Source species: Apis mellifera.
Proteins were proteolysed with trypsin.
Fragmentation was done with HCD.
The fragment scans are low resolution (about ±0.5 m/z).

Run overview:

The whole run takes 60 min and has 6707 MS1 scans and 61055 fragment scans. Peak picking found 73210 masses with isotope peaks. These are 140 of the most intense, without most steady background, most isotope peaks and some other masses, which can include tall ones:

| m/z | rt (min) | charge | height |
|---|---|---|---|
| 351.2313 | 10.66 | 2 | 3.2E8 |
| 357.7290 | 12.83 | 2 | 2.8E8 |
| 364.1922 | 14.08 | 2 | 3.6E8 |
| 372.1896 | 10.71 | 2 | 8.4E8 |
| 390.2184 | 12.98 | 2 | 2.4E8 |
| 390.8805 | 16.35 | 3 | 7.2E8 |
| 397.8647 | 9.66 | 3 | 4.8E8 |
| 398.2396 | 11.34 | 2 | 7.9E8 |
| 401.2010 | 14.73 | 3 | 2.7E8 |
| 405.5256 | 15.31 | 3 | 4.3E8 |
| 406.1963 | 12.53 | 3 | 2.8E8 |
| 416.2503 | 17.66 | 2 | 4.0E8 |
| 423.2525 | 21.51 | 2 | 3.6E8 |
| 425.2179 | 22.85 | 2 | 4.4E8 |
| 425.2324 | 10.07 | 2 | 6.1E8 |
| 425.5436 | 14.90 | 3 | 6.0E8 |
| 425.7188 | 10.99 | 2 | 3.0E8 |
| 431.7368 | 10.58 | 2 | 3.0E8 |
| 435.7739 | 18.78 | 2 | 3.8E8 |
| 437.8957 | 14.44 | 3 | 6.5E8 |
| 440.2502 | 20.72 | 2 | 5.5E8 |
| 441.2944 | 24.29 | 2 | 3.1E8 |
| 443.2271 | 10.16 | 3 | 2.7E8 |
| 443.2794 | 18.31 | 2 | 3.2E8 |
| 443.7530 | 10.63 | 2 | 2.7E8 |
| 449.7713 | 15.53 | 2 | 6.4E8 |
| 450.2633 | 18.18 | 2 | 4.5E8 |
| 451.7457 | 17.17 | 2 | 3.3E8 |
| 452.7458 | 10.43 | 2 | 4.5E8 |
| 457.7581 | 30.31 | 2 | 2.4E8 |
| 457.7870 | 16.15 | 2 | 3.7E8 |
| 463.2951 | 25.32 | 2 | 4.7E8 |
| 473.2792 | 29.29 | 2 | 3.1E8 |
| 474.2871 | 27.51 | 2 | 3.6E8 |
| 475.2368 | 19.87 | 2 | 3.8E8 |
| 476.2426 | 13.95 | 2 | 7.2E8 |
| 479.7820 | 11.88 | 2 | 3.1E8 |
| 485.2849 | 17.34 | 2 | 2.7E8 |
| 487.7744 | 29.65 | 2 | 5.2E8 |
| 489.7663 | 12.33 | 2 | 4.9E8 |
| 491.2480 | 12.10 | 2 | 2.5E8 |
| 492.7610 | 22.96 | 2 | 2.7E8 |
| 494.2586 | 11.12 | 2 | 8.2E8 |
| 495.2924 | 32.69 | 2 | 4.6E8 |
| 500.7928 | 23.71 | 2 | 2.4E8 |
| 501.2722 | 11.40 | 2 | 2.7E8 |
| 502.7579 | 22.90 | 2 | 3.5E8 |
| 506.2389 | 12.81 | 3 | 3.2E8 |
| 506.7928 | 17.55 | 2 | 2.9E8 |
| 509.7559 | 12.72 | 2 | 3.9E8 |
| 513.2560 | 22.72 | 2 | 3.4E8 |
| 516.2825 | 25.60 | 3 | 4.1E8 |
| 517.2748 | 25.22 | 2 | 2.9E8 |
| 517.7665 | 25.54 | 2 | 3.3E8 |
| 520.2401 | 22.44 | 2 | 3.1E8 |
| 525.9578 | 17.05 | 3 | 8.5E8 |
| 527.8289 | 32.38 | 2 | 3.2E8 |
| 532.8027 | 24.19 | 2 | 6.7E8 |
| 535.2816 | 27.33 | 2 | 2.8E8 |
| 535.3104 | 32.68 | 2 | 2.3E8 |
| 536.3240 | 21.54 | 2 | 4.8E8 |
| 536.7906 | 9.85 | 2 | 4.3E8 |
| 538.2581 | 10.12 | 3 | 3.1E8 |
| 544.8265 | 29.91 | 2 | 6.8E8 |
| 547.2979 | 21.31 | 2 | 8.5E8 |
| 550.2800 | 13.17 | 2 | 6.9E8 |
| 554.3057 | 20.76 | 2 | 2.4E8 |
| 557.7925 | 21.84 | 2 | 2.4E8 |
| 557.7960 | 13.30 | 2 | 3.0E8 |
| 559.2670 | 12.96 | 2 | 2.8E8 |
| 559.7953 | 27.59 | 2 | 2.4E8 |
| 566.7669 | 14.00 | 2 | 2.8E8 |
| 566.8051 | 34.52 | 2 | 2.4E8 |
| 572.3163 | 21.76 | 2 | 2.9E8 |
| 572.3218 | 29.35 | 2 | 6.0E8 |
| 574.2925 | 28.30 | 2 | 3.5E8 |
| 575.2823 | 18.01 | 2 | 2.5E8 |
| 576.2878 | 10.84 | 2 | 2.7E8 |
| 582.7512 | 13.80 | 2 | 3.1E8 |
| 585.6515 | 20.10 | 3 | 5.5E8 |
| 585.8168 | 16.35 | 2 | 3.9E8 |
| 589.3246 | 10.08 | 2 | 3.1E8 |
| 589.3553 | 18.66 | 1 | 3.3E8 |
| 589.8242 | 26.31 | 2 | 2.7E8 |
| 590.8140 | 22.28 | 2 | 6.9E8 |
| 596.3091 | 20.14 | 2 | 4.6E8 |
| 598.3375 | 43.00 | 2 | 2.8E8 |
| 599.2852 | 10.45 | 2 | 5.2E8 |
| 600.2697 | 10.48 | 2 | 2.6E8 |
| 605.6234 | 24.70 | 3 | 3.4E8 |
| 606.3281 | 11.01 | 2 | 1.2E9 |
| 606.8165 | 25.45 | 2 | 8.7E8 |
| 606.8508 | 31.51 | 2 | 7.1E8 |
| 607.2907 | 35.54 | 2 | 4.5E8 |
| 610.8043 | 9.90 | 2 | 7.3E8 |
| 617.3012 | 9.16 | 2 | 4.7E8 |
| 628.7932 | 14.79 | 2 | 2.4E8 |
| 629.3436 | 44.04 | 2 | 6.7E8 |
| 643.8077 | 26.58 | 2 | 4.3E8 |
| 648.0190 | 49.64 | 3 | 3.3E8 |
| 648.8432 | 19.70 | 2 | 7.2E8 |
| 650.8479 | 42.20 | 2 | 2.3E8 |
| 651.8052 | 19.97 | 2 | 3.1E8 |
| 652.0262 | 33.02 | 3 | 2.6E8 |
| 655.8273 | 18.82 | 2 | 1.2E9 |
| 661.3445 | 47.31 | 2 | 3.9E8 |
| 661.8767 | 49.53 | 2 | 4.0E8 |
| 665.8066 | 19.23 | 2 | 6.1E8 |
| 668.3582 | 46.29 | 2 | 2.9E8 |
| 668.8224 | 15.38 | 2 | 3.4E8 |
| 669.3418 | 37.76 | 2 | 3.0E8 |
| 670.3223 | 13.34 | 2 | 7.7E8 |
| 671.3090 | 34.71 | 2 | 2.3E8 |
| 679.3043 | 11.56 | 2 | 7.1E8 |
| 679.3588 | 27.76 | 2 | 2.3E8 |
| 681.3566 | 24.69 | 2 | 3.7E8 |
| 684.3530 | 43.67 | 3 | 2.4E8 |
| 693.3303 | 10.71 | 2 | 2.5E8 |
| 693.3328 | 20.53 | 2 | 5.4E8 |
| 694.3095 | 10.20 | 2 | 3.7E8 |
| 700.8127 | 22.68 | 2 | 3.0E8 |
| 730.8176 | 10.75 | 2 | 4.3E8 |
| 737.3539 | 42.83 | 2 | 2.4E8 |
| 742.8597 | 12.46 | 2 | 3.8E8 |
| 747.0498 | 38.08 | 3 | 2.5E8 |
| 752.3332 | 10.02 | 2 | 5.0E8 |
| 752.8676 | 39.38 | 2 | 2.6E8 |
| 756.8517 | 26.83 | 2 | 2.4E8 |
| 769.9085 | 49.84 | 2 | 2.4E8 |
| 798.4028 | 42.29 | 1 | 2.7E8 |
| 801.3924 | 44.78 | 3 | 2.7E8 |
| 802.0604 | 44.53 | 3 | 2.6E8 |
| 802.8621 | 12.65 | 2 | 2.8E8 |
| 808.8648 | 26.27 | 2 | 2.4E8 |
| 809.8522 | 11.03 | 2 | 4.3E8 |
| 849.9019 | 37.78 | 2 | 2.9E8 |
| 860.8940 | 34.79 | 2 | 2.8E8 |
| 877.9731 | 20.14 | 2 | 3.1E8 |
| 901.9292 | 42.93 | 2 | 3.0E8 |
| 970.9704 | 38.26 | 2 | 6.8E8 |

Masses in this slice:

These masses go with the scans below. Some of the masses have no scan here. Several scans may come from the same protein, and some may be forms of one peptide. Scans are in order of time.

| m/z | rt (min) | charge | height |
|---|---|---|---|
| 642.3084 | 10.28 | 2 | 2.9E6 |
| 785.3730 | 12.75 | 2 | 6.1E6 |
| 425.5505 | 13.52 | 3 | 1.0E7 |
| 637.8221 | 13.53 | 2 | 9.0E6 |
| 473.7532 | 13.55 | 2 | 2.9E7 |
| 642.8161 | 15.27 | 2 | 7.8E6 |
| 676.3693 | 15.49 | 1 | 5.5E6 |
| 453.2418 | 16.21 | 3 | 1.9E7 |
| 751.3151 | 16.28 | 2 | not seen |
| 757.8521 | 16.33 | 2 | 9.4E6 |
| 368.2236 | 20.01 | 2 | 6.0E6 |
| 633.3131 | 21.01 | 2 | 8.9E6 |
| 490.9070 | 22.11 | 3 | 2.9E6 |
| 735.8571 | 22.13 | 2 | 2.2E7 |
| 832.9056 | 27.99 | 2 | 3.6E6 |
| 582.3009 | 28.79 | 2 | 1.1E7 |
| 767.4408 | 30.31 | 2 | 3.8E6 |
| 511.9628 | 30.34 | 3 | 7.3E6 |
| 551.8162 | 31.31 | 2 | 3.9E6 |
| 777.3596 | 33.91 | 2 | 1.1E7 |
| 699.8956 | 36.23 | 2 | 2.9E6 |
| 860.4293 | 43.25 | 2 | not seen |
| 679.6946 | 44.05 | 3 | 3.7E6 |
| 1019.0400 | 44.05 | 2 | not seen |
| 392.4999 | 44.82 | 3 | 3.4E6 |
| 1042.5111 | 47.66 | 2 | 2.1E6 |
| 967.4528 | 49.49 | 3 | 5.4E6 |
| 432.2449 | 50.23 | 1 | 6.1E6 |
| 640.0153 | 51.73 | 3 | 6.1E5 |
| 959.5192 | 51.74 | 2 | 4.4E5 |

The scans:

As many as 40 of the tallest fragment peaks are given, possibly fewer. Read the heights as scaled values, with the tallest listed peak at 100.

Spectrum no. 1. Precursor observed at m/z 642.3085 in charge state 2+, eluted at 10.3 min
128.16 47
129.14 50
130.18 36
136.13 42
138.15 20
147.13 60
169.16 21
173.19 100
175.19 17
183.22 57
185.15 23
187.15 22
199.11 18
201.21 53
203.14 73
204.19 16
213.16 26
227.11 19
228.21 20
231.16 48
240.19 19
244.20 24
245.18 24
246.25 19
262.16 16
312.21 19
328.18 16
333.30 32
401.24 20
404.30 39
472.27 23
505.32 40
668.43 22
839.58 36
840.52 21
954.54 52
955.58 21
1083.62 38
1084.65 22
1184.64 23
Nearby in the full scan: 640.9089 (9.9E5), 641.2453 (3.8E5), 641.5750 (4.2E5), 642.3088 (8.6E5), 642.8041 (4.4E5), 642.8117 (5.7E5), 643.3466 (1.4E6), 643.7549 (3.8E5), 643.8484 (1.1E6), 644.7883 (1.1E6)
First choice: VTEDGNYTASVK
Reliability: 99%
From: Acyl-coenzyme A oxidase (412020, A0A7M7TFA5)
Annotated peaks: 147.13 y1 | 246.25 y2 | 333.30 y3 | 404.30 y4 | 505.32 y5 | 668.43 y6 | 839.58 y8 | 954.54 y9 | 1083.62 y10 | 1184.64 y11 | 201.21 b2 | 129.14 y1-H2O | 228.21 y2-H2O | 183.22 b2-H2O | 312.21 b3-H2O | 173.19 a2 | 136.13 Imm-Y | 840.52 y8 isotope | 955.58 y9 isotope | 1084.65 y10 isotope

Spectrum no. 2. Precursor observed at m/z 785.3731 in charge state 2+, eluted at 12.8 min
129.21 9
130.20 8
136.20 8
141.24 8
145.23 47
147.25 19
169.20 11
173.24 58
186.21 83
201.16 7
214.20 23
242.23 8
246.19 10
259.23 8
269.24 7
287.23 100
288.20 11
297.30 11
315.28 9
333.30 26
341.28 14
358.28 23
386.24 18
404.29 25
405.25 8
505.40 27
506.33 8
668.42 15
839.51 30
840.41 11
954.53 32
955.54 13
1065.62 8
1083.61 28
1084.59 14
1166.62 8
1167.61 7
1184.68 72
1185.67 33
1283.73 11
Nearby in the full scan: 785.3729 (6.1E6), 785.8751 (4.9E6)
Relative to scan 1, the neutral mass is about 286.13 Da heavier. Recurring here: that scan's y3, y4, y5, y6, y8, y9, y10 and y11.
First choice: TANVTEDGNYTASVK
Reliability: 99%
From: Acyl-coenzyme A oxidase (412020, A0A7M7TFA5)
Annotated peaks: 147.25 y1 | 246.19 y2 | 333.30 y3 | 404.29 y4 | 505.40 y5 | 668.42 y6 | 839.51 y8 | 954.53 y9 | 1083.61 y10 | 1184.68 y11 | 1283.73 y12 | 173.24 b2 | 287.23 b3 | 386.24 b4 | 129.21 y1-H2O | 315.28 y3-H2O | 269.24 b3-H2O | 145.23 a2 | 259.23 a3 | 358.28 a4 | 1065.62 b10 or y10-H2O | 136.20 Imm-Y | 405.25 y4 isotope | 506.33 y5 isotope | 840.41 y8 isotope | 955.54 y9 isotope | 1084.59 y10 isotope | 1185.67 y11 isotope

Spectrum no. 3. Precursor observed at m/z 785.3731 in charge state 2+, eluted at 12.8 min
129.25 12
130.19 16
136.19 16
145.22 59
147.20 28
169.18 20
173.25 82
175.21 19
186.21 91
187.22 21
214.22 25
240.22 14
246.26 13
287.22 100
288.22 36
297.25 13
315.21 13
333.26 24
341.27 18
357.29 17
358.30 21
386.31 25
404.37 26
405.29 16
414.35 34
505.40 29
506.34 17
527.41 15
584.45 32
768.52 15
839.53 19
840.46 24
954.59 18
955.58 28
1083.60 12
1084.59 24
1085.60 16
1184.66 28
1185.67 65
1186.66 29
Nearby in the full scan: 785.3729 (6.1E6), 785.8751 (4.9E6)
The same precursor as scan 2 and at about the same time. Recurring here: scan 2's y2, y3, y4, y5, y8, y9, y10 and y11.
First choice: TANVTEDGNYTASVK
Reliability: 99%
From: Acyl-coenzyme A oxidase (412020, A0A7M7TFA5)
Annotated peaks: 147.20 y1 | 246.26 y2 | 333.26 y3 | 404.37 y4 | 505.40 y5 | 839.53 y8 | 954.59 y9 | 1083.60 y10 | 1184.66 y11 | 173.25 b2 | 287.22 b3 | 386.31 b4 | 129.25 y1-H2O | 130.19 y1-NH3 | 315.21 y3-H2O | 145.22 a2 | 358.30 a4 | 136.19 Imm-Y

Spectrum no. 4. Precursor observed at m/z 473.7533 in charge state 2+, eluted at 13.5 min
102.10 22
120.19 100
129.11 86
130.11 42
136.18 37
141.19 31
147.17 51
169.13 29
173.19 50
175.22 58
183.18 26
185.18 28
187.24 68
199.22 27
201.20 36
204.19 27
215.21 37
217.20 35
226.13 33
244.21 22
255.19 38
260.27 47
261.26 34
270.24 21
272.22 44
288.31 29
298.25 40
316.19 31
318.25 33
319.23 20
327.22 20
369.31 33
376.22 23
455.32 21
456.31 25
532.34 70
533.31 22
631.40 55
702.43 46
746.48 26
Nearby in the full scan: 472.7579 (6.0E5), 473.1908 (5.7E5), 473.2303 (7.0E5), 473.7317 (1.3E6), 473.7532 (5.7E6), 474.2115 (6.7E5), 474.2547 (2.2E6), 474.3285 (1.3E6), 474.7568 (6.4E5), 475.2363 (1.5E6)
First choice: FPAEAIGNK
Reliability: 90%
Not ruled out: VTDVPYPR (5%)
From: palmitoyl-protein hydrolase (409201, A0A7M7R705)
Annotated peaks for the leading candidate: 147.17 y1 | 318.25 y3 | 631.40 y6 | 702.43 y7 | 316.19 b3 | 129.11 y1-H2O | 244.21 y2-NH3 | 298.25 b3-H2O | 217.20 a2 | 288.31 a3

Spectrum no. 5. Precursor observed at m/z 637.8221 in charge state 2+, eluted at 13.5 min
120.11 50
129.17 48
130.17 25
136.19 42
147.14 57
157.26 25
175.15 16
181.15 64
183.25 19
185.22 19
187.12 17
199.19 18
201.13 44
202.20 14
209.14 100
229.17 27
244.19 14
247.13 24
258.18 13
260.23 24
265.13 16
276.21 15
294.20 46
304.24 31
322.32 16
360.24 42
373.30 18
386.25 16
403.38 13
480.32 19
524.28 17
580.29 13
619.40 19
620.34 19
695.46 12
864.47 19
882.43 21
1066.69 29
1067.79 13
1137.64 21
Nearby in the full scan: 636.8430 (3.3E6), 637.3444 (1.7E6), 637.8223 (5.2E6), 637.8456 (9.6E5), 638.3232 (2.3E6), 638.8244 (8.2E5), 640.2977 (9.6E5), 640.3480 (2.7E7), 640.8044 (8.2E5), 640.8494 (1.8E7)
First choice: HALEESQSVFK
Reliability: 99%
From: LOW QUALITY PROTEIN: interferon-related developmental regulator 1-like (LOC409368, A0A7M7IGH2)
Annotated peaks: 147.14 y1 | 480.32 y4 | 695.46 y6 | 1066.69 y9 | 1137.64 y10 | 209.14 b2 | 322.32 b3 | 580.29 b5 | 882.43 b8 | 129.17 y1-H2O | 276.21 y2-H2O | 304.24 b3-H2O | 864.47 b8-H2O | 181.15 a2 | 294.20 y2 or a3 | 120.11 Imm-F | 1067.79 y9 isotope

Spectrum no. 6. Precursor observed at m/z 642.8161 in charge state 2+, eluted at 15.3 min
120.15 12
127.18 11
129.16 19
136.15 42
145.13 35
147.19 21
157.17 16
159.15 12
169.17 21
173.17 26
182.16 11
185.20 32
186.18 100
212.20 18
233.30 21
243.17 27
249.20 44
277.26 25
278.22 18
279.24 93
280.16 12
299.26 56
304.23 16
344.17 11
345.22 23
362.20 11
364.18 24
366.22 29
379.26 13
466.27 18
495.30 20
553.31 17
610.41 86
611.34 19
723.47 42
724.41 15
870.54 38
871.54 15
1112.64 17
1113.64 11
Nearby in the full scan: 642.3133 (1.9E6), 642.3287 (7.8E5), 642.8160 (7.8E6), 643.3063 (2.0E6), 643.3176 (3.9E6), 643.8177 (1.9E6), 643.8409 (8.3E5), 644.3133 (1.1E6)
First choice: ATGGQFIGSSTMK
Reliability: 99%
From: Proteasome subunit beta (411206, A0A7M7R870)
Annotated peaks: 147.19 y1 | 278.22 y2 | 379.26 y3 | 466.27 y4 | 553.31 y5 | 610.41 y6 | 723.47 y7 | 870.54 y8 | 1112.64 y11 | 173.17 b2 | 129.16 y1-H2O | 212.20 b3-H2O | 145.13 a2 | 362.20 y3-NH3 or y7++ | 120.15 Imm-F | 611.34 y6 isotope | 724.41 y7 isotope | 871.54 y8 isotope | 1113.64 y11 isotope

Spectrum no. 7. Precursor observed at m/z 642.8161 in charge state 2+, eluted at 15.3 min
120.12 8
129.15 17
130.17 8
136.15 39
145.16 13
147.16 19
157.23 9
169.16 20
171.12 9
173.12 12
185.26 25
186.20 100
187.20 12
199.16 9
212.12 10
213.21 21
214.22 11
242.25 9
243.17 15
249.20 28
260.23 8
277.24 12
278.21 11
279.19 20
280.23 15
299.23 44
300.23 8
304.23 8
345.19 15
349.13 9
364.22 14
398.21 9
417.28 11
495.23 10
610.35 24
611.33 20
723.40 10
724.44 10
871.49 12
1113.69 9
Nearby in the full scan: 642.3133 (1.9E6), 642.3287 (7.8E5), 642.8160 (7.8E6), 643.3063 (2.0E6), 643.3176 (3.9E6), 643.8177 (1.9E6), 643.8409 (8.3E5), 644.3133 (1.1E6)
The same precursor as scan 6 and at about the same time. Shared peaks include scan 6's b2, y1, y6 and y7.
First choice: ATGGQFIGSSTMK
Reliability: 90%
From: Proteasome subunit beta (411206, A0A7M7R870)
Annotated peaks: 147.16 y1 | 610.35 y6 | 723.40 y7 | 173.12 b2 | 129.15 y1-H2O | 260.23 y2-H2O | 212.12 b3-H2O | 398.21 b5-NH3 | 145.16 a2 | 120.12 Imm-F

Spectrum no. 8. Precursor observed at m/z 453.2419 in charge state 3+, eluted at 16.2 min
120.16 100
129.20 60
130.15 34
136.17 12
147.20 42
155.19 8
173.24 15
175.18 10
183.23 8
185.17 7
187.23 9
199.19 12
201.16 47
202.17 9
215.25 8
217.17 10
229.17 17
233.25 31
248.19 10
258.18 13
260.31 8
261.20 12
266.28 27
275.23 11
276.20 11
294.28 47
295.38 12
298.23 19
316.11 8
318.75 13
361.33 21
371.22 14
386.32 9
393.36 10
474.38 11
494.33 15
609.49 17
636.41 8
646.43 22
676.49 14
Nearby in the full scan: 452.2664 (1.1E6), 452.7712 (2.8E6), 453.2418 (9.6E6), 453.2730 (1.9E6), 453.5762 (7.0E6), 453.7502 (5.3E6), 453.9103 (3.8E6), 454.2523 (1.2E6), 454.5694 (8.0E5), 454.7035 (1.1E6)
First choice: HKPTGDLDTVFK
Reliability: 99%
From: LOW QUALITY PROTEIN: interferon-related developmental regulator 1-like (LOC409368, A0A7M7IGH2)
Annotated peaks: 147.20 y1 | 294.28 y2 | 393.36 y3 | 494.33 y4 | 609.49 y5 | 266.28 b2 | 261.20 b5++ | 636.41 b6 | 318.75 b6++ | 129.20 y1-H2O | 276.20 y2-H2O | 474.38 b9-H2O++ | 120.16 Imm-F

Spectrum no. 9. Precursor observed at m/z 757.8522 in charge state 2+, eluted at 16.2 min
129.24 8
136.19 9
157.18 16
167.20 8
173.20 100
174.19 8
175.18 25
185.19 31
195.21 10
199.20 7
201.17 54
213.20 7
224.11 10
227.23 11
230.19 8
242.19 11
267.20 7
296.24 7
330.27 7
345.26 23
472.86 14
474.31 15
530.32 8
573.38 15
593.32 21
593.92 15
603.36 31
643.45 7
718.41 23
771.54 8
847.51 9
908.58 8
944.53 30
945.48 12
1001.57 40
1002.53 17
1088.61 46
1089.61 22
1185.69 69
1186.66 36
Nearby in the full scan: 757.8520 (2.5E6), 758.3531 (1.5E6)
First choice: SLEPSGPEDEEGIR
Reliability: 99%
From: palmitoyl-protein hydrolase (409201, A0A7M7R705)
Annotated peaks: 175.18 y1 | 345.26 y3 | 474.31 y4 | 603.36 y5 | 718.41 y6 | 847.51 y7 | 944.53 y8 | 472.86 y8++ | 1001.57 y9 | 1088.61 y10 | 1185.69 y11 | 593.32 y11++ | 201.17 b2 | 330.27 b3 | 157.18 y1-H2O | 173.20 a2 | 945.48 y8 isotope | 1002.53 y9 isotope | 1089.61 y10 isotope | 1186.66 y11 isotope

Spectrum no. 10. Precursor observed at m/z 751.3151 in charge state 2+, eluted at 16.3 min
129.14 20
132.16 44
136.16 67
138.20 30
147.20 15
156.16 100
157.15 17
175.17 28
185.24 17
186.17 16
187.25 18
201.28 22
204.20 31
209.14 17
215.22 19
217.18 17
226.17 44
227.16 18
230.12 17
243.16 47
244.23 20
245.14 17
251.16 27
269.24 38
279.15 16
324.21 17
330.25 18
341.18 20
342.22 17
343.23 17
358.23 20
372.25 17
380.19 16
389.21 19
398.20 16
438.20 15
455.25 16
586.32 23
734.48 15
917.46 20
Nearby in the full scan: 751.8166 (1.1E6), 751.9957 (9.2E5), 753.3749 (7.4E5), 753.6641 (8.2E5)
First choice: NQDNIDSEGMEIH
Reliability: 99%
From: Acyl-coenzyme A oxidase (412020, A0A7M7TFA5)
Annotated peaks: 156.16 y1 | 269.24 y2 | 398.20 y3 | 586.32 y5 | 917.46 y8 | 243.16 b2 | 358.23 b3 | 138.20 y1-H2O | 251.16 y2-H2O | 226.17 b2-NH3 | 341.18 b3-NH3 | 455.25 b4-NH3 | 215.22 a2 | 330.25 a3

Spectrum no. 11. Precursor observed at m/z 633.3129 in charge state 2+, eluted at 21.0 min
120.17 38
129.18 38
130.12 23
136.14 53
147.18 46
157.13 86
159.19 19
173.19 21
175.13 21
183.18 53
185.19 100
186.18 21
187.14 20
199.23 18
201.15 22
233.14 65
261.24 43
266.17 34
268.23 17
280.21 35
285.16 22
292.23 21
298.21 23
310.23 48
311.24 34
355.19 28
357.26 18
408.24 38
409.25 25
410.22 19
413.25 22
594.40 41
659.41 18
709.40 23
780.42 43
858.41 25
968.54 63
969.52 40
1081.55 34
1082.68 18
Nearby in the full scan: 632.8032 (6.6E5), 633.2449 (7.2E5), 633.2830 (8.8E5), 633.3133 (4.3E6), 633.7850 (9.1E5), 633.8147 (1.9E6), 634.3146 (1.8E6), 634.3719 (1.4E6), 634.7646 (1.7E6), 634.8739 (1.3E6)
First choice: SPLGMADGQVYK
Reliability: 99%
From: Acyl-coenzyme A oxidase (412020, A0A7M7TFA5)
Annotated peaks: 147.18 y1 | 310.23 y2 | 409.25 y3 | 594.40 y5 | 709.40 y6 | 780.42 y7 | 968.54 y9 | 1081.55 y10 | 185.19 b2 | 298.21 b3 | 355.19 b4 | 129.18 y1-H2O | 292.23 y2-H2O | 280.21 b3-H2O | 157.13 a2 | 136.14 Imm-Y | 969.52 y9 isotope | 1082.68 y10 isotope

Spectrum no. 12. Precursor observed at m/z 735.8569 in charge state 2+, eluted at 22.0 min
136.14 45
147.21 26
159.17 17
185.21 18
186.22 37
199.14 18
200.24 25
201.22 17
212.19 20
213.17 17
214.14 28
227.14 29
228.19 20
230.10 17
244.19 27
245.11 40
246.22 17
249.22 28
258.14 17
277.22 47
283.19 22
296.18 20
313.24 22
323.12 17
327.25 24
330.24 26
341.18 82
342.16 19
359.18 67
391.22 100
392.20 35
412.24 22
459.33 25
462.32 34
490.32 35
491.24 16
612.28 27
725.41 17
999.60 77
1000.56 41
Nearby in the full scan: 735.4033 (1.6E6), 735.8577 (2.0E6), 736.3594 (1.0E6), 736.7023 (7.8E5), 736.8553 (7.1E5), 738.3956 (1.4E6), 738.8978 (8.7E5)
First choice: EDNLPNAEEALQK
Reliability: 85%
From: LOW QUALITY PROTEIN: interferon-related developmental regulator 1-like (LOC409368, A0A7M7IGH2)
Annotated peaks: 147.21 y1 | 459.33 y4 | 999.60 y9 | 245.11 b2 | 359.18 b3 | 258.14 y2-NH3 | 227.14 b2-H2O | 341.18 b3-H2O | 1000.56 y9 isotope

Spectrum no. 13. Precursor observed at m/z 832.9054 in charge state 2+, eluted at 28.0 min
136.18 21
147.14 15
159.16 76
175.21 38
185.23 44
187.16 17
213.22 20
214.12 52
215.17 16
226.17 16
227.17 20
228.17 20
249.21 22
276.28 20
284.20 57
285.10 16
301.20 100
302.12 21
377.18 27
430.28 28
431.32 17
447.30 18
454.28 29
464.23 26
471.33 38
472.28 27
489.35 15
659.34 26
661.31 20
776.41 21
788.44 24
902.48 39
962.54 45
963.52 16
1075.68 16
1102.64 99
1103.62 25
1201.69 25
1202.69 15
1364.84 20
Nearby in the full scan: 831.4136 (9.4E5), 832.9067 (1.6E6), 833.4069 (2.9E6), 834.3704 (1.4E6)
First choice: WNYVSLNESTPAQR
Reliability: 99%
From: UPF0587 protein C1orf123 homolog (724996, A0A7M7GYM7)
Annotated peaks: 175.21 y1 | 471.33 y4 | 659.34 y6 | 788.44 y7 | 902.48 y8 | 1102.64 y10 | 1201.69 y11 | 1364.84 y12 | 301.20 b2 | 464.23 b3 | 454.28 y4-NH3 | 284.20 b2-NH3 | 447.30 b3-NH3 | 136.18 Imm-Y | 1103.62 y10 isotope | 1202.69 y11 isotope

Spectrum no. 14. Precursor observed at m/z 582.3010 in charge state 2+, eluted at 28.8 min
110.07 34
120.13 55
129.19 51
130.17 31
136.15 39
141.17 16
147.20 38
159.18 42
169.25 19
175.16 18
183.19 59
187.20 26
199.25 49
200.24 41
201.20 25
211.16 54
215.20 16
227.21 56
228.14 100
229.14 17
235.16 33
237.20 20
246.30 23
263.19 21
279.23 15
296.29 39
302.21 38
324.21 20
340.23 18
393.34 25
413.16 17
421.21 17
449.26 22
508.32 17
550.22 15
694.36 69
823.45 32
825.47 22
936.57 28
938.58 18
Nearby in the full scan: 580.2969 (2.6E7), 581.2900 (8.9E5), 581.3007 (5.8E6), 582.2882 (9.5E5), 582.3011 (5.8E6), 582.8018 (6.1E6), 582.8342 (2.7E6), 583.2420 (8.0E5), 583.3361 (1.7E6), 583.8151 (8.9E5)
First choice: LNLEGEDFVK
Reliability: 99%
From: Acyl-coenzyme A oxidase (412020, A0A7M7TFA5)
Annotated peaks: 147.20 y1 | 246.30 y2 | 393.34 y3 | 508.32 y4 | 694.36 y6 | 823.45 y7 | 936.57 y8 | 228.14 b2 | 129.19 y1-H2O | 211.16 b2-NH3 | 324.21 b3-NH3 | 120.13 Imm-F

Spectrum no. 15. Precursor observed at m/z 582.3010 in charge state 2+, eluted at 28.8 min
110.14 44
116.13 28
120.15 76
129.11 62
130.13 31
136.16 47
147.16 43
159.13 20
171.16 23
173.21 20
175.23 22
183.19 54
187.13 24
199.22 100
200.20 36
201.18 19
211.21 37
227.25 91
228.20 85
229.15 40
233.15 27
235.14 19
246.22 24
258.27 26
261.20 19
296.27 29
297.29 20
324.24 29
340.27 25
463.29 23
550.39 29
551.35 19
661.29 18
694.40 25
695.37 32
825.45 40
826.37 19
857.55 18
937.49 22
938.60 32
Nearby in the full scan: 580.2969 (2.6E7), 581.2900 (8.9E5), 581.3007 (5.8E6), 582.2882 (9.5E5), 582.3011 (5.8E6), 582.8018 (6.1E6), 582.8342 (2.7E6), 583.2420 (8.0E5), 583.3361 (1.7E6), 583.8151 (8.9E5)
Same precursor as scan 14 and at about the same time. The peaks in common include scan 14's y1, y2 and y6.
First choice: LNLEGEDFVK
Reliability: 90%
From: Acyl-coenzyme A oxidase (412020, A0A7M7TFA5)
Annotated peaks: 147.16 y1 | 246.22 y2 | 694.40 y6 | 129.11 y1-H2O | 211.21 b2-NH3 | 324.24 b3-NH3 | 120.15 Imm-F

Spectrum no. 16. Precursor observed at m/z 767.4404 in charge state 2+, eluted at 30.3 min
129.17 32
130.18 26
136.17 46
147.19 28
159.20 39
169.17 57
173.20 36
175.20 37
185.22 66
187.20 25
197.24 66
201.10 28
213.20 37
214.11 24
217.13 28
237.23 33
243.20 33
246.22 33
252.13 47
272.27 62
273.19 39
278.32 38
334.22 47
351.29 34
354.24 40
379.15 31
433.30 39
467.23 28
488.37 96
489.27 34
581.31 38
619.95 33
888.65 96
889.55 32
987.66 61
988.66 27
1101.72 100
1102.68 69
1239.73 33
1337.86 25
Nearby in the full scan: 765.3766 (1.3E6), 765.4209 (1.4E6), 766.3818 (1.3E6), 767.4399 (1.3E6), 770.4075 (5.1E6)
First choice: VPVHNVSVVDLTVR
Reliability: 99%
From: Glyceraldehyde-3-phosphate dehydrogenase (410122, A0A088AHC8)
Annotated peaks: 175.20 y1 | 488.37 y4 | 888.65 y8 | 987.66 y9 | 1101.72 y10 | 619.95 y11++ | 1337.86 y12 | 197.24 b2 | 433.30 b4 | 278.32 b3-H2O | 169.17 a2 | 489.27 y4 isotope | 889.55 y8 isotope | 988.66 y9 isotope | 1102.68 y10 isotope

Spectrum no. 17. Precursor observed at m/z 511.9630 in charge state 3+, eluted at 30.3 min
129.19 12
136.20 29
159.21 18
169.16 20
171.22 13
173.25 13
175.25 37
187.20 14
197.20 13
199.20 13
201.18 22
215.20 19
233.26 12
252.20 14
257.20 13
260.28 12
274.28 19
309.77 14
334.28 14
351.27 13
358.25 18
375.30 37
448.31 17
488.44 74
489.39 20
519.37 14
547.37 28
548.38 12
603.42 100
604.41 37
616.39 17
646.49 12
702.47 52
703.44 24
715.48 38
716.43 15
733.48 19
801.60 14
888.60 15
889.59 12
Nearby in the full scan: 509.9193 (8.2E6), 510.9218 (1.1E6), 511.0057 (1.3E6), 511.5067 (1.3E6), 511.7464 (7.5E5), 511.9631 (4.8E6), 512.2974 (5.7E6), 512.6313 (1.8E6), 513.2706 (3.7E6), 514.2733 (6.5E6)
The same neutral mass as scan 16, in a different charge state and at about the same time. Shared peaks include scan 16's b2, y1, y4 and y8.
First choice: VPVHNVSVVDLTVR
Reliability: 99%
From: Glyceraldehyde-3-phosphate dehydrogenase (410122, A0A088AHC8)
Annotated peaks: 175.25 y1 | 274.28 y2 | 375.30 y3 | 488.44 y4 | 603.42 y5 | 702.47 y6 | 801.60 y7 | 888.60 y8 | 197.20 b2 | 547.37 b5 | 646.49 b6 | 733.48 b7 | 257.20 y2-NH3 | 715.48 b7-H2O | 169.16 a2 | 519.37 a5 | 358.25 y3-NH3 or b7-H2O++ | 489.39 y4 isotope | 548.38 b5 isotope | 604.41 y5 isotope | 703.44 y6 isotope | 716.43 b7-H2O isotope

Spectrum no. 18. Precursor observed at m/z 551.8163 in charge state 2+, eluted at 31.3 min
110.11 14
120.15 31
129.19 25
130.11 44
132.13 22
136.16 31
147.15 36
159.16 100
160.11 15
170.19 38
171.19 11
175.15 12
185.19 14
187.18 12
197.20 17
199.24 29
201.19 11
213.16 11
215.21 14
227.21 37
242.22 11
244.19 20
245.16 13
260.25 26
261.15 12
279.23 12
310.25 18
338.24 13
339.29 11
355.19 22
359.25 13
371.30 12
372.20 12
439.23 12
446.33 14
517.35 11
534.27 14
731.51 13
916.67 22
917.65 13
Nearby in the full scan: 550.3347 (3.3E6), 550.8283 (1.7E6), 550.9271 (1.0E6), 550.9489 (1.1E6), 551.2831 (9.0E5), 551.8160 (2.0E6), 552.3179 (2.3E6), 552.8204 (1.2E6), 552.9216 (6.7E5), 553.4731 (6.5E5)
First choice: WGQLTASVLK
Reliability: 99%
From: palmitoyl-protein hydrolase (409201, A0A7M7R705)
Annotated peaks: 147.15 y1 | 260.25 y2 | 359.25 y3 | 446.33 y4 | 517.35 y5 | 731.51 y7 | 916.67 y9 | 244.19 b2 | 372.20 b3 | 129.19 y1-H2O | 130.11 y1-NH3 | 242.22 y2-H2O | 355.19 b3-NH3 | 917.65 y9 isotope

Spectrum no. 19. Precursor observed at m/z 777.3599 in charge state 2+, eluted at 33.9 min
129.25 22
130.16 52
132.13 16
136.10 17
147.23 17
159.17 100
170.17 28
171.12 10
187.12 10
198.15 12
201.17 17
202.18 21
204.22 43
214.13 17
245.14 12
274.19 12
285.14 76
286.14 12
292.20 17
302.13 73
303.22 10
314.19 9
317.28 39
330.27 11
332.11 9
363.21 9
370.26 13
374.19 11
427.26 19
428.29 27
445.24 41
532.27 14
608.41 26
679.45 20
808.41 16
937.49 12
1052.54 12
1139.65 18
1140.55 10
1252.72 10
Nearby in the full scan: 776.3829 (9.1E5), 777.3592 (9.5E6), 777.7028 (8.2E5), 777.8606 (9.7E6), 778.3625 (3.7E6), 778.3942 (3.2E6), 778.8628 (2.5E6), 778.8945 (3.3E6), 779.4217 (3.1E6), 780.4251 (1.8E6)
First choice: WDLSDEEAYQLGK
Reliability: 99%
From: Proteasome subunit beta (411206, A0A7M7R870)
Annotated peaks: 147.23 y1 | 204.22 y2 | 317.28 y3 | 445.24 y4 | 608.41 y5 | 679.45 y6 | 808.41 y7 | 937.49 y8 | 1052.54 y9 | 1139.65 y10 | 1252.72 y11 | 302.13 b2 | 129.25 y1-H2O | 130.16 y1-NH3 | 187.12 y2-NH3 | 427.26 y4-H2O | 428.29 y4-NH3 | 274.19 a2 | 136.10 Imm-Y | 1140.55 y10 isotope

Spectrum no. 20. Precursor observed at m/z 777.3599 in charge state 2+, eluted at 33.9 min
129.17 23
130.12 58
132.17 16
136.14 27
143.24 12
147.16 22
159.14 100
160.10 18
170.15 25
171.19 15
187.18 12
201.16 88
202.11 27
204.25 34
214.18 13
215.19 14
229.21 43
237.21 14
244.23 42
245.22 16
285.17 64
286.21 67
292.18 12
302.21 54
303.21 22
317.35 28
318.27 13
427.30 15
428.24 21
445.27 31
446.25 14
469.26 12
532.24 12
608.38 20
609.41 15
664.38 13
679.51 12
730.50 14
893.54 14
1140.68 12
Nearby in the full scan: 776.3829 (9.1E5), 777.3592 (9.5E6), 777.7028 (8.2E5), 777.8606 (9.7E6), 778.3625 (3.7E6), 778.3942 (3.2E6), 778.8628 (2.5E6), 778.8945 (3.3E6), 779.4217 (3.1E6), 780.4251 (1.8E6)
Same precursor as scan 19 and at about the same time. Recurring here: that scan's b2, y1, y2, y3, y4, y5 and y6.
First choice: WDLSDEEAYQLGK
Reliability: 99%
From: Proteasome subunit beta (411206, A0A7M7R870)
Annotated peaks: 147.16 y1 | 204.25 y2 | 317.35 y3 | 445.27 y4 | 608.38 y5 | 679.51 y6 | 469.26 y8++ | 302.21 b2 | 129.17 y1-H2O | 130.12 y1-NH3 | 187.18 y2-NH3 | 427.30 y4-H2O | 428.24 y4-NH3 | 136.14 Imm-Y

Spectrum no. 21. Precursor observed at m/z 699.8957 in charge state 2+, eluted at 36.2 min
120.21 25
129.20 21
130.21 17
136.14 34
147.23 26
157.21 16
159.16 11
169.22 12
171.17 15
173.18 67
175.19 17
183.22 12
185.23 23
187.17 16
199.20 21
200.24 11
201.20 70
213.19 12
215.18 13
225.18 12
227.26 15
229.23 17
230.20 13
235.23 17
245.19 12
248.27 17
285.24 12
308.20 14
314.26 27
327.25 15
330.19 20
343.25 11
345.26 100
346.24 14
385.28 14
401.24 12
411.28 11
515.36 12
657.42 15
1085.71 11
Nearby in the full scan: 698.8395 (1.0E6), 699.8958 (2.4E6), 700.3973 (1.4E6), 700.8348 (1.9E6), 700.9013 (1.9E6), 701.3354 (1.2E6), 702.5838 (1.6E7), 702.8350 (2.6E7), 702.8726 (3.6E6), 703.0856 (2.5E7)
First choice: SLIAEEVAAGIPTK
Reliability: 99%
From: palmitoyl-protein hydrolase (409201, A0A7M7R705)
Annotated peaks: 147.23 y1 | 248.27 y2 | 345.26 y3 | 515.36 y5 | 657.42 y7 | 1085.71 y11 | 201.20 b2 | 314.26 b3 | 385.28 b4 | 129.20 y1-H2O | 327.25 y3-H2O | 183.22 b2-H2O | 173.18 a2

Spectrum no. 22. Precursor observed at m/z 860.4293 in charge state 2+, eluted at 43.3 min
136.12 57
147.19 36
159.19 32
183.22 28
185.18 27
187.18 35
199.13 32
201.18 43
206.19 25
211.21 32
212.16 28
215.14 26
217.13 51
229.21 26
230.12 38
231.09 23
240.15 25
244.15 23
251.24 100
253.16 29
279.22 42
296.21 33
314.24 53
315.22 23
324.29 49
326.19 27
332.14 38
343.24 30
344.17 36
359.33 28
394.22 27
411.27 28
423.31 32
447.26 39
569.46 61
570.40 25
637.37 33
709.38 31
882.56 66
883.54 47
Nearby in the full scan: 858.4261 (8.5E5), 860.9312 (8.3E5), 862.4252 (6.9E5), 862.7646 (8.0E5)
First choice: MFDTDDIPSEPILVK
Reliability: 90%
From: Protein O-mannosyl-transferase 2 (551578, A0A7M7R7Q4)
Annotated peaks: 147.19 y1 | 359.33 y3 | 569.46 y5 | 882.56 y8 | 279.22 b2 | 394.22 b3 | 229.21 y2-NH3 | 251.24 a2 | 570.40 y5 isotope | 883.54 y8 isotope

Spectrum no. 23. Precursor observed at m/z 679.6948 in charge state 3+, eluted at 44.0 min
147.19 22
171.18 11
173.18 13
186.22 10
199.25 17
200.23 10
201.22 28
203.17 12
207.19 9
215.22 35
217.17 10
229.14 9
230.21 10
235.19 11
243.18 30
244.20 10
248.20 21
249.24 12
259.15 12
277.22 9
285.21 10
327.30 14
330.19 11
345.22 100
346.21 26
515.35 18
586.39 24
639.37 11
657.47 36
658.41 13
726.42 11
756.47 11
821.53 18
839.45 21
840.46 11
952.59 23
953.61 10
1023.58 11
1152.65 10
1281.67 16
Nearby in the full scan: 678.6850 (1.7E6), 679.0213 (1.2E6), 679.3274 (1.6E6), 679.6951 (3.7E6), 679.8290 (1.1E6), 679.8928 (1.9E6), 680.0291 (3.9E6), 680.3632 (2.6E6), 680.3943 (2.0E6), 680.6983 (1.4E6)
Against scan 21, the neutral mass is about 638.29 Da heavier. The peaks in common include that scan's y1, y2, y3, y5 and y7. Moved by the same mass: scan 21's b2 to 839.45 (b8 here), b3 to 952.59 (b9 here), b4 to 1023.58 (b10 here).
First choice: AAEMVHSLIAEEVAAGIPTK
Reliability: 99%
From: palmitoyl-protein hydrolase (409201, A0A7M7R705)
Annotated peaks: 147.19 y1 | 248.20 y2 | 345.22 y3 | 173.18 y3++ | 515.35 y5 | 586.39 y6 | 657.47 y7 | 756.47 y8 | 639.37 b6 | 839.45 b8 | 952.59 b9 | 1023.58 b10 | 1152.65 b11 | 1281.67 b12 | 327.30 y3-H2O | 821.53 b8-H2O | 726.42 b7 or b14++ | 658.41 y7 isotope | 840.46 b8 isotope | 953.61 b9 isotope

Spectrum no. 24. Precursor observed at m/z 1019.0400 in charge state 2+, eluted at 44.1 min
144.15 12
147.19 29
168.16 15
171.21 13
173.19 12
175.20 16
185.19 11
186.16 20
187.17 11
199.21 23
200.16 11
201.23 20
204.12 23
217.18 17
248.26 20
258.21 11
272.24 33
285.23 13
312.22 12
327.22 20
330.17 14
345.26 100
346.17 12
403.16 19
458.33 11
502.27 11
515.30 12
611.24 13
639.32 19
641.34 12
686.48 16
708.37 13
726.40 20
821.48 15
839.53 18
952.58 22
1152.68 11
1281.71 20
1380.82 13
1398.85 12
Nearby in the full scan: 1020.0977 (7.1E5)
Same neutral mass as scan 23, in a different charge state and at about the same time. Recurring here: that scan's b8, b9, b11, b12, y1, y2, y3 and y5.
First choice: AAEMVHSLIAEEVAAGIPTK
Reliability: 99%
From: palmitoyl-protein hydrolase (409201, A0A7M7R705)
Annotated peaks: 147.19 y1 | 248.26 y2 | 345.26 y3 | 458.33 y4 | 515.30 y5 | 1398.85 y14 | 272.24 b3 | 403.16 b4 | 502.27 b5 | 639.32 b6 | 726.40 b7 | 839.53 b8 | 952.58 b9 | 1152.68 b11 | 1281.71 b12 | 641.34 b12++ | 327.22 y3-H2O | 708.37 b7-H2O | 821.48 b8-H2O | 1380.82 b13 or y14-H2O

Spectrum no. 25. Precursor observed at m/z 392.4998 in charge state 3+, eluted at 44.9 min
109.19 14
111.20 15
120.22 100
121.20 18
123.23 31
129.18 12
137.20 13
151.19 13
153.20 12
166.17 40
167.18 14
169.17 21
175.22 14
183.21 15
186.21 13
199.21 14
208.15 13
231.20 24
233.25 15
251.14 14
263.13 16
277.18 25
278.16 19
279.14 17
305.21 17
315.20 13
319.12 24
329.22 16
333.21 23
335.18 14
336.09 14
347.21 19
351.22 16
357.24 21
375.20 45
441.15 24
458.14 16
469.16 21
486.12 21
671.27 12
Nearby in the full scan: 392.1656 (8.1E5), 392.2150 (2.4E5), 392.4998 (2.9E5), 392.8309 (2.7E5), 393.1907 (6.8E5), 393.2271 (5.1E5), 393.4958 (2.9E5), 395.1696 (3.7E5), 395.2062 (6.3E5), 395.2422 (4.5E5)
First choice: not identified

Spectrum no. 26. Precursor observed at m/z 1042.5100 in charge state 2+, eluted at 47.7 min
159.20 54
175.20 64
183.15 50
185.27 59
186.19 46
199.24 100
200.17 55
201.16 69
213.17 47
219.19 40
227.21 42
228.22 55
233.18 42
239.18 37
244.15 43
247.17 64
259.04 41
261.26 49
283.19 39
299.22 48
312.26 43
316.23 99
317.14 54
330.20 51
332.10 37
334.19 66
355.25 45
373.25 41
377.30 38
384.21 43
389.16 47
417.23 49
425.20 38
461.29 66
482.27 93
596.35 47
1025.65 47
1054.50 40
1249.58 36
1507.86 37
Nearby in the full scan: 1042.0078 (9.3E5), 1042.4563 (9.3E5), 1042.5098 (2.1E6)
First choice: VFSVGSGSIYAFGTLDSGYR via the M+1 peak
Reliability: 75%
From: Proteasome subunit beta (411206, A0A7M7R870), if the peptide is right
Annotated peaks: 175.20 y1 | 482.27 y4 | 1249.58 y11 | 247.17 b2 | 334.19 b3 | 377.30 y3-H2O | 316.23 b3-H2O | 219.19 a2

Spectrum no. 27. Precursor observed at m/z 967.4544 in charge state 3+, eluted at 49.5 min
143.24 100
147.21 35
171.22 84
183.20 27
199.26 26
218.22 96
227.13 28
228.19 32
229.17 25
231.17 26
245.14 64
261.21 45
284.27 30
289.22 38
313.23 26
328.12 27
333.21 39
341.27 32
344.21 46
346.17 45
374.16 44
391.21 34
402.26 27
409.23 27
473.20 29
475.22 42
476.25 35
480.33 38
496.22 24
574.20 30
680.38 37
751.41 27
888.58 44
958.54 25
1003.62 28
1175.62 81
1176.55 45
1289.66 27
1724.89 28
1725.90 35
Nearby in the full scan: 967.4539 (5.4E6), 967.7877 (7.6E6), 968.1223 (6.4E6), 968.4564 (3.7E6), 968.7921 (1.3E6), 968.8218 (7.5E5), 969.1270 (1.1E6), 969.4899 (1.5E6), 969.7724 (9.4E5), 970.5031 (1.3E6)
First choice: GILGYTEDEVVSSDFIGDDHASIFDAK
Reliability: 99%
From: Glyceraldehyde-3-phosphate dehydrogenase (410122, A0A088AHC8)
Annotated peaks: 147.21 y1 | 218.22 y2 | 333.21 y3 | 480.33 y4 | 680.38 y6 | 751.41 y7 | 888.58 y8 | 1003.62 y9 | 1175.62 y11 | 1724.89 y16 | 171.22 b2 | 284.27 b3 | 341.27 b4 | 1725.90 b16 | 143.24 a2 | 313.23 a4

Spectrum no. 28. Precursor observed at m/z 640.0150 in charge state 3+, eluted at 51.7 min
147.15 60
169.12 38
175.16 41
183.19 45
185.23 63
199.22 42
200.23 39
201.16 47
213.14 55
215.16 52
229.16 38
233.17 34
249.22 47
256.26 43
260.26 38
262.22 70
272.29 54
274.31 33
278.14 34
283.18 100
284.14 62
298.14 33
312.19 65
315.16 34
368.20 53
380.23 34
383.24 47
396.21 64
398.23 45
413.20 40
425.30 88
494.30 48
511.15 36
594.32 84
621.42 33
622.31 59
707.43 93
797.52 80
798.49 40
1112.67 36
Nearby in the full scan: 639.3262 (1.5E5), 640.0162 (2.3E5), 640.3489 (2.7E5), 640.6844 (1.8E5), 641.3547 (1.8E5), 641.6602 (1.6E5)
First choice: DPVPANIVDSIFNYIIK
Reliability: 99%
From: LOW QUALITY PROTEIN: interferon-related developmental regulator 1-like (LOC409368, A0A7M7IGH2)
Annotated peaks: 147.15 y1 | 260.26 y2 | 797.52 y6 | 1112.67 y9 | 213.14 b2 | 312.19 b3 | 594.32 b6 | 707.43 b7 | 185.23 a2 | 798.49 y6 isotope

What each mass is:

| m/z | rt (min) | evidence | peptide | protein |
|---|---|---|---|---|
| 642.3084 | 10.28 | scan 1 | VTEDGNYTASVK | Acyl-coenzyme A oxidase (A0A7M7TFA5) |
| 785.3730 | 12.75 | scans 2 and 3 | TANVTEDGNYTASVK | Acyl-coenzyme A oxidase (A0A7M7TFA5) |
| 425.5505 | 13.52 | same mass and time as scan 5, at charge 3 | HALEESQSVFK | LOW QUALITY PROTEIN: interferon-related developmental regulator 1-like (A0A7M7IGH2) |
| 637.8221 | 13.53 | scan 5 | HALEESQSVFK | LOW QUALITY PROTEIN: interferon-related developmental regulator 1-like (A0A7M7IGH2) |
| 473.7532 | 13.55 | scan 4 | FPAEAIGNK | palmitoyl-protein hydrolase (A0A7M7R705) |
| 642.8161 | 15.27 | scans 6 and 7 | ATGGQFIGSSTMK | Proteasome subunit beta (A0A7M7R870) |
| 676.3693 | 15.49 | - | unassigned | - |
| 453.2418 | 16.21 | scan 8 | HKPTGDLDTVFK | LOW QUALITY PROTEIN: interferon-related developmental regulator 1-like (A0A7M7IGH2) |
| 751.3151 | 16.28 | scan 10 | NQDNIDSEGMEIH | Acyl-coenzyme A oxidase (A0A7M7TFA5) |
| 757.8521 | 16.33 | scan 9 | SLEPSGPEDEEGIR | palmitoyl-protein hydrolase (A0A7M7R705) |
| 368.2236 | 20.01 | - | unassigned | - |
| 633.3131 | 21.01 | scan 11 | SPLGMADGQVYK | Acyl-coenzyme A oxidase (A0A7M7TFA5) |
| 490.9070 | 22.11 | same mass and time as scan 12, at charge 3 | EDNLPNAEEALQK | LOW QUALITY PROTEIN: interferon-related developmental regulator 1-like (A0A7M7IGH2) |
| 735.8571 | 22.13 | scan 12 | EDNLPNAEEALQK | LOW QUALITY PROTEIN: interferon-related developmental regulator 1-like (A0A7M7IGH2) |
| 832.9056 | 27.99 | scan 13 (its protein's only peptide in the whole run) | WNYVSLNESTPAQR | UPF0587 protein C1orf123 homolog (A0A7M7GYM7) (rests on one peptide) |
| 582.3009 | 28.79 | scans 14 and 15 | LNLEGEDFVK | Acyl-coenzyme A oxidase (A0A7M7TFA5) |
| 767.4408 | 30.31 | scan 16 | VPVHNVSVVDLTVR | Glyceraldehyde-3-phosphate dehydrogenase (A0A088AHC8) |
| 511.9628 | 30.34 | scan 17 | VPVHNVSVVDLTVR | Glyceraldehyde-3-phosphate dehydrogenase (A0A088AHC8) |
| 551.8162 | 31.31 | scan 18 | WGQLTASVLK | palmitoyl-protein hydrolase (A0A7M7R705) |
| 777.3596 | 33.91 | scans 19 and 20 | WDLSDEEAYQLGK | Proteasome subunit beta (A0A7M7R870) |
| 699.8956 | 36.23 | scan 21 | SLIAEEVAAGIPTK | palmitoyl-protein hydrolase (A0A7M7R705) |
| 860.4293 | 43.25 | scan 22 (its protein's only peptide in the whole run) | MFDTDDIPSEPILVK | Protein O-mannosyl-transferase 2 (A0A7M7R7Q4) (rests on one peptide) |
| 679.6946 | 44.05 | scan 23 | AAEMVHSLIAEEVAAGIPTK | palmitoyl-protein hydrolase (A0A7M7R705) |
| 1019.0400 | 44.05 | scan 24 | AAEMVHSLIAEEVAAGIPTK | palmitoyl-protein hydrolase (A0A7M7R705) |
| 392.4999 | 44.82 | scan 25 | unassigned | - |
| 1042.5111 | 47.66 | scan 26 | VFSVGSGSIYAFGTLDSGYR via the M+1 peak (uncertain) | Proteasome subunit beta (A0A7M7R870), if the peptide is right |
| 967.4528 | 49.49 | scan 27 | GILGYTEDEVVSSDFIGDDHASIFDAK | Glyceraldehyde-3-phosphate dehydrogenase (A0A088AHC8) |
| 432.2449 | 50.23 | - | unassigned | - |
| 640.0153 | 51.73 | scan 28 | DPVPANIVDSIFNYIIK | LOW QUALITY PROTEIN: interferon-related developmental regulator 1-like (A0A7M7IGH2) |
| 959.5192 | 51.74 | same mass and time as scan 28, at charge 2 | DPVPANIVDSIFNYIIK | LOW QUALITY PROTEIN: interferon-related developmental regulator 1-like (A0A7M7IGH2) |

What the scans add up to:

- Scans 1, 2, 3, 10, 11, 14 and 15: 5 peptides of Acyl-coenzyme A oxidase (412020, A0A7M7TFA5). These scans cover residues 29-38, 260-274, 374-386 and 638-649 of its 676 residues.
- Scans 4, 9, 18, 21, 23 and 24: 5 peptides of palmitoyl-protein hydrolase (409201, A0A7M7R705). These scans cover residues 72-85, 87-106, 147-155 and 174-183 of its 219 residues.
- Scans 5, 8, 12 and 28: 4 peptides of LOW QUALITY PROTEIN: interferon-related developmental regulator 1-like (LOC409368, A0A7M7IGH2). These scans cover residues 24-36, 63-73, 115-126 and 254-270 of its 737 residues.
- Scans 6, 7, 19 and 20: 2 peptides of Proteasome subunit beta (411206, A0A7M7R870). These scans cover residues 94-106 and 219-231 of its 282 residues. Scan 26 may belong here too.
- Scans 16, 17 and 27: 2 peptides of Glyceraldehyde-3-phosphate dehydrogenase (410122, A0A088AHC8). These scans cover residues 232-245 and 269-295 of its 333 residues.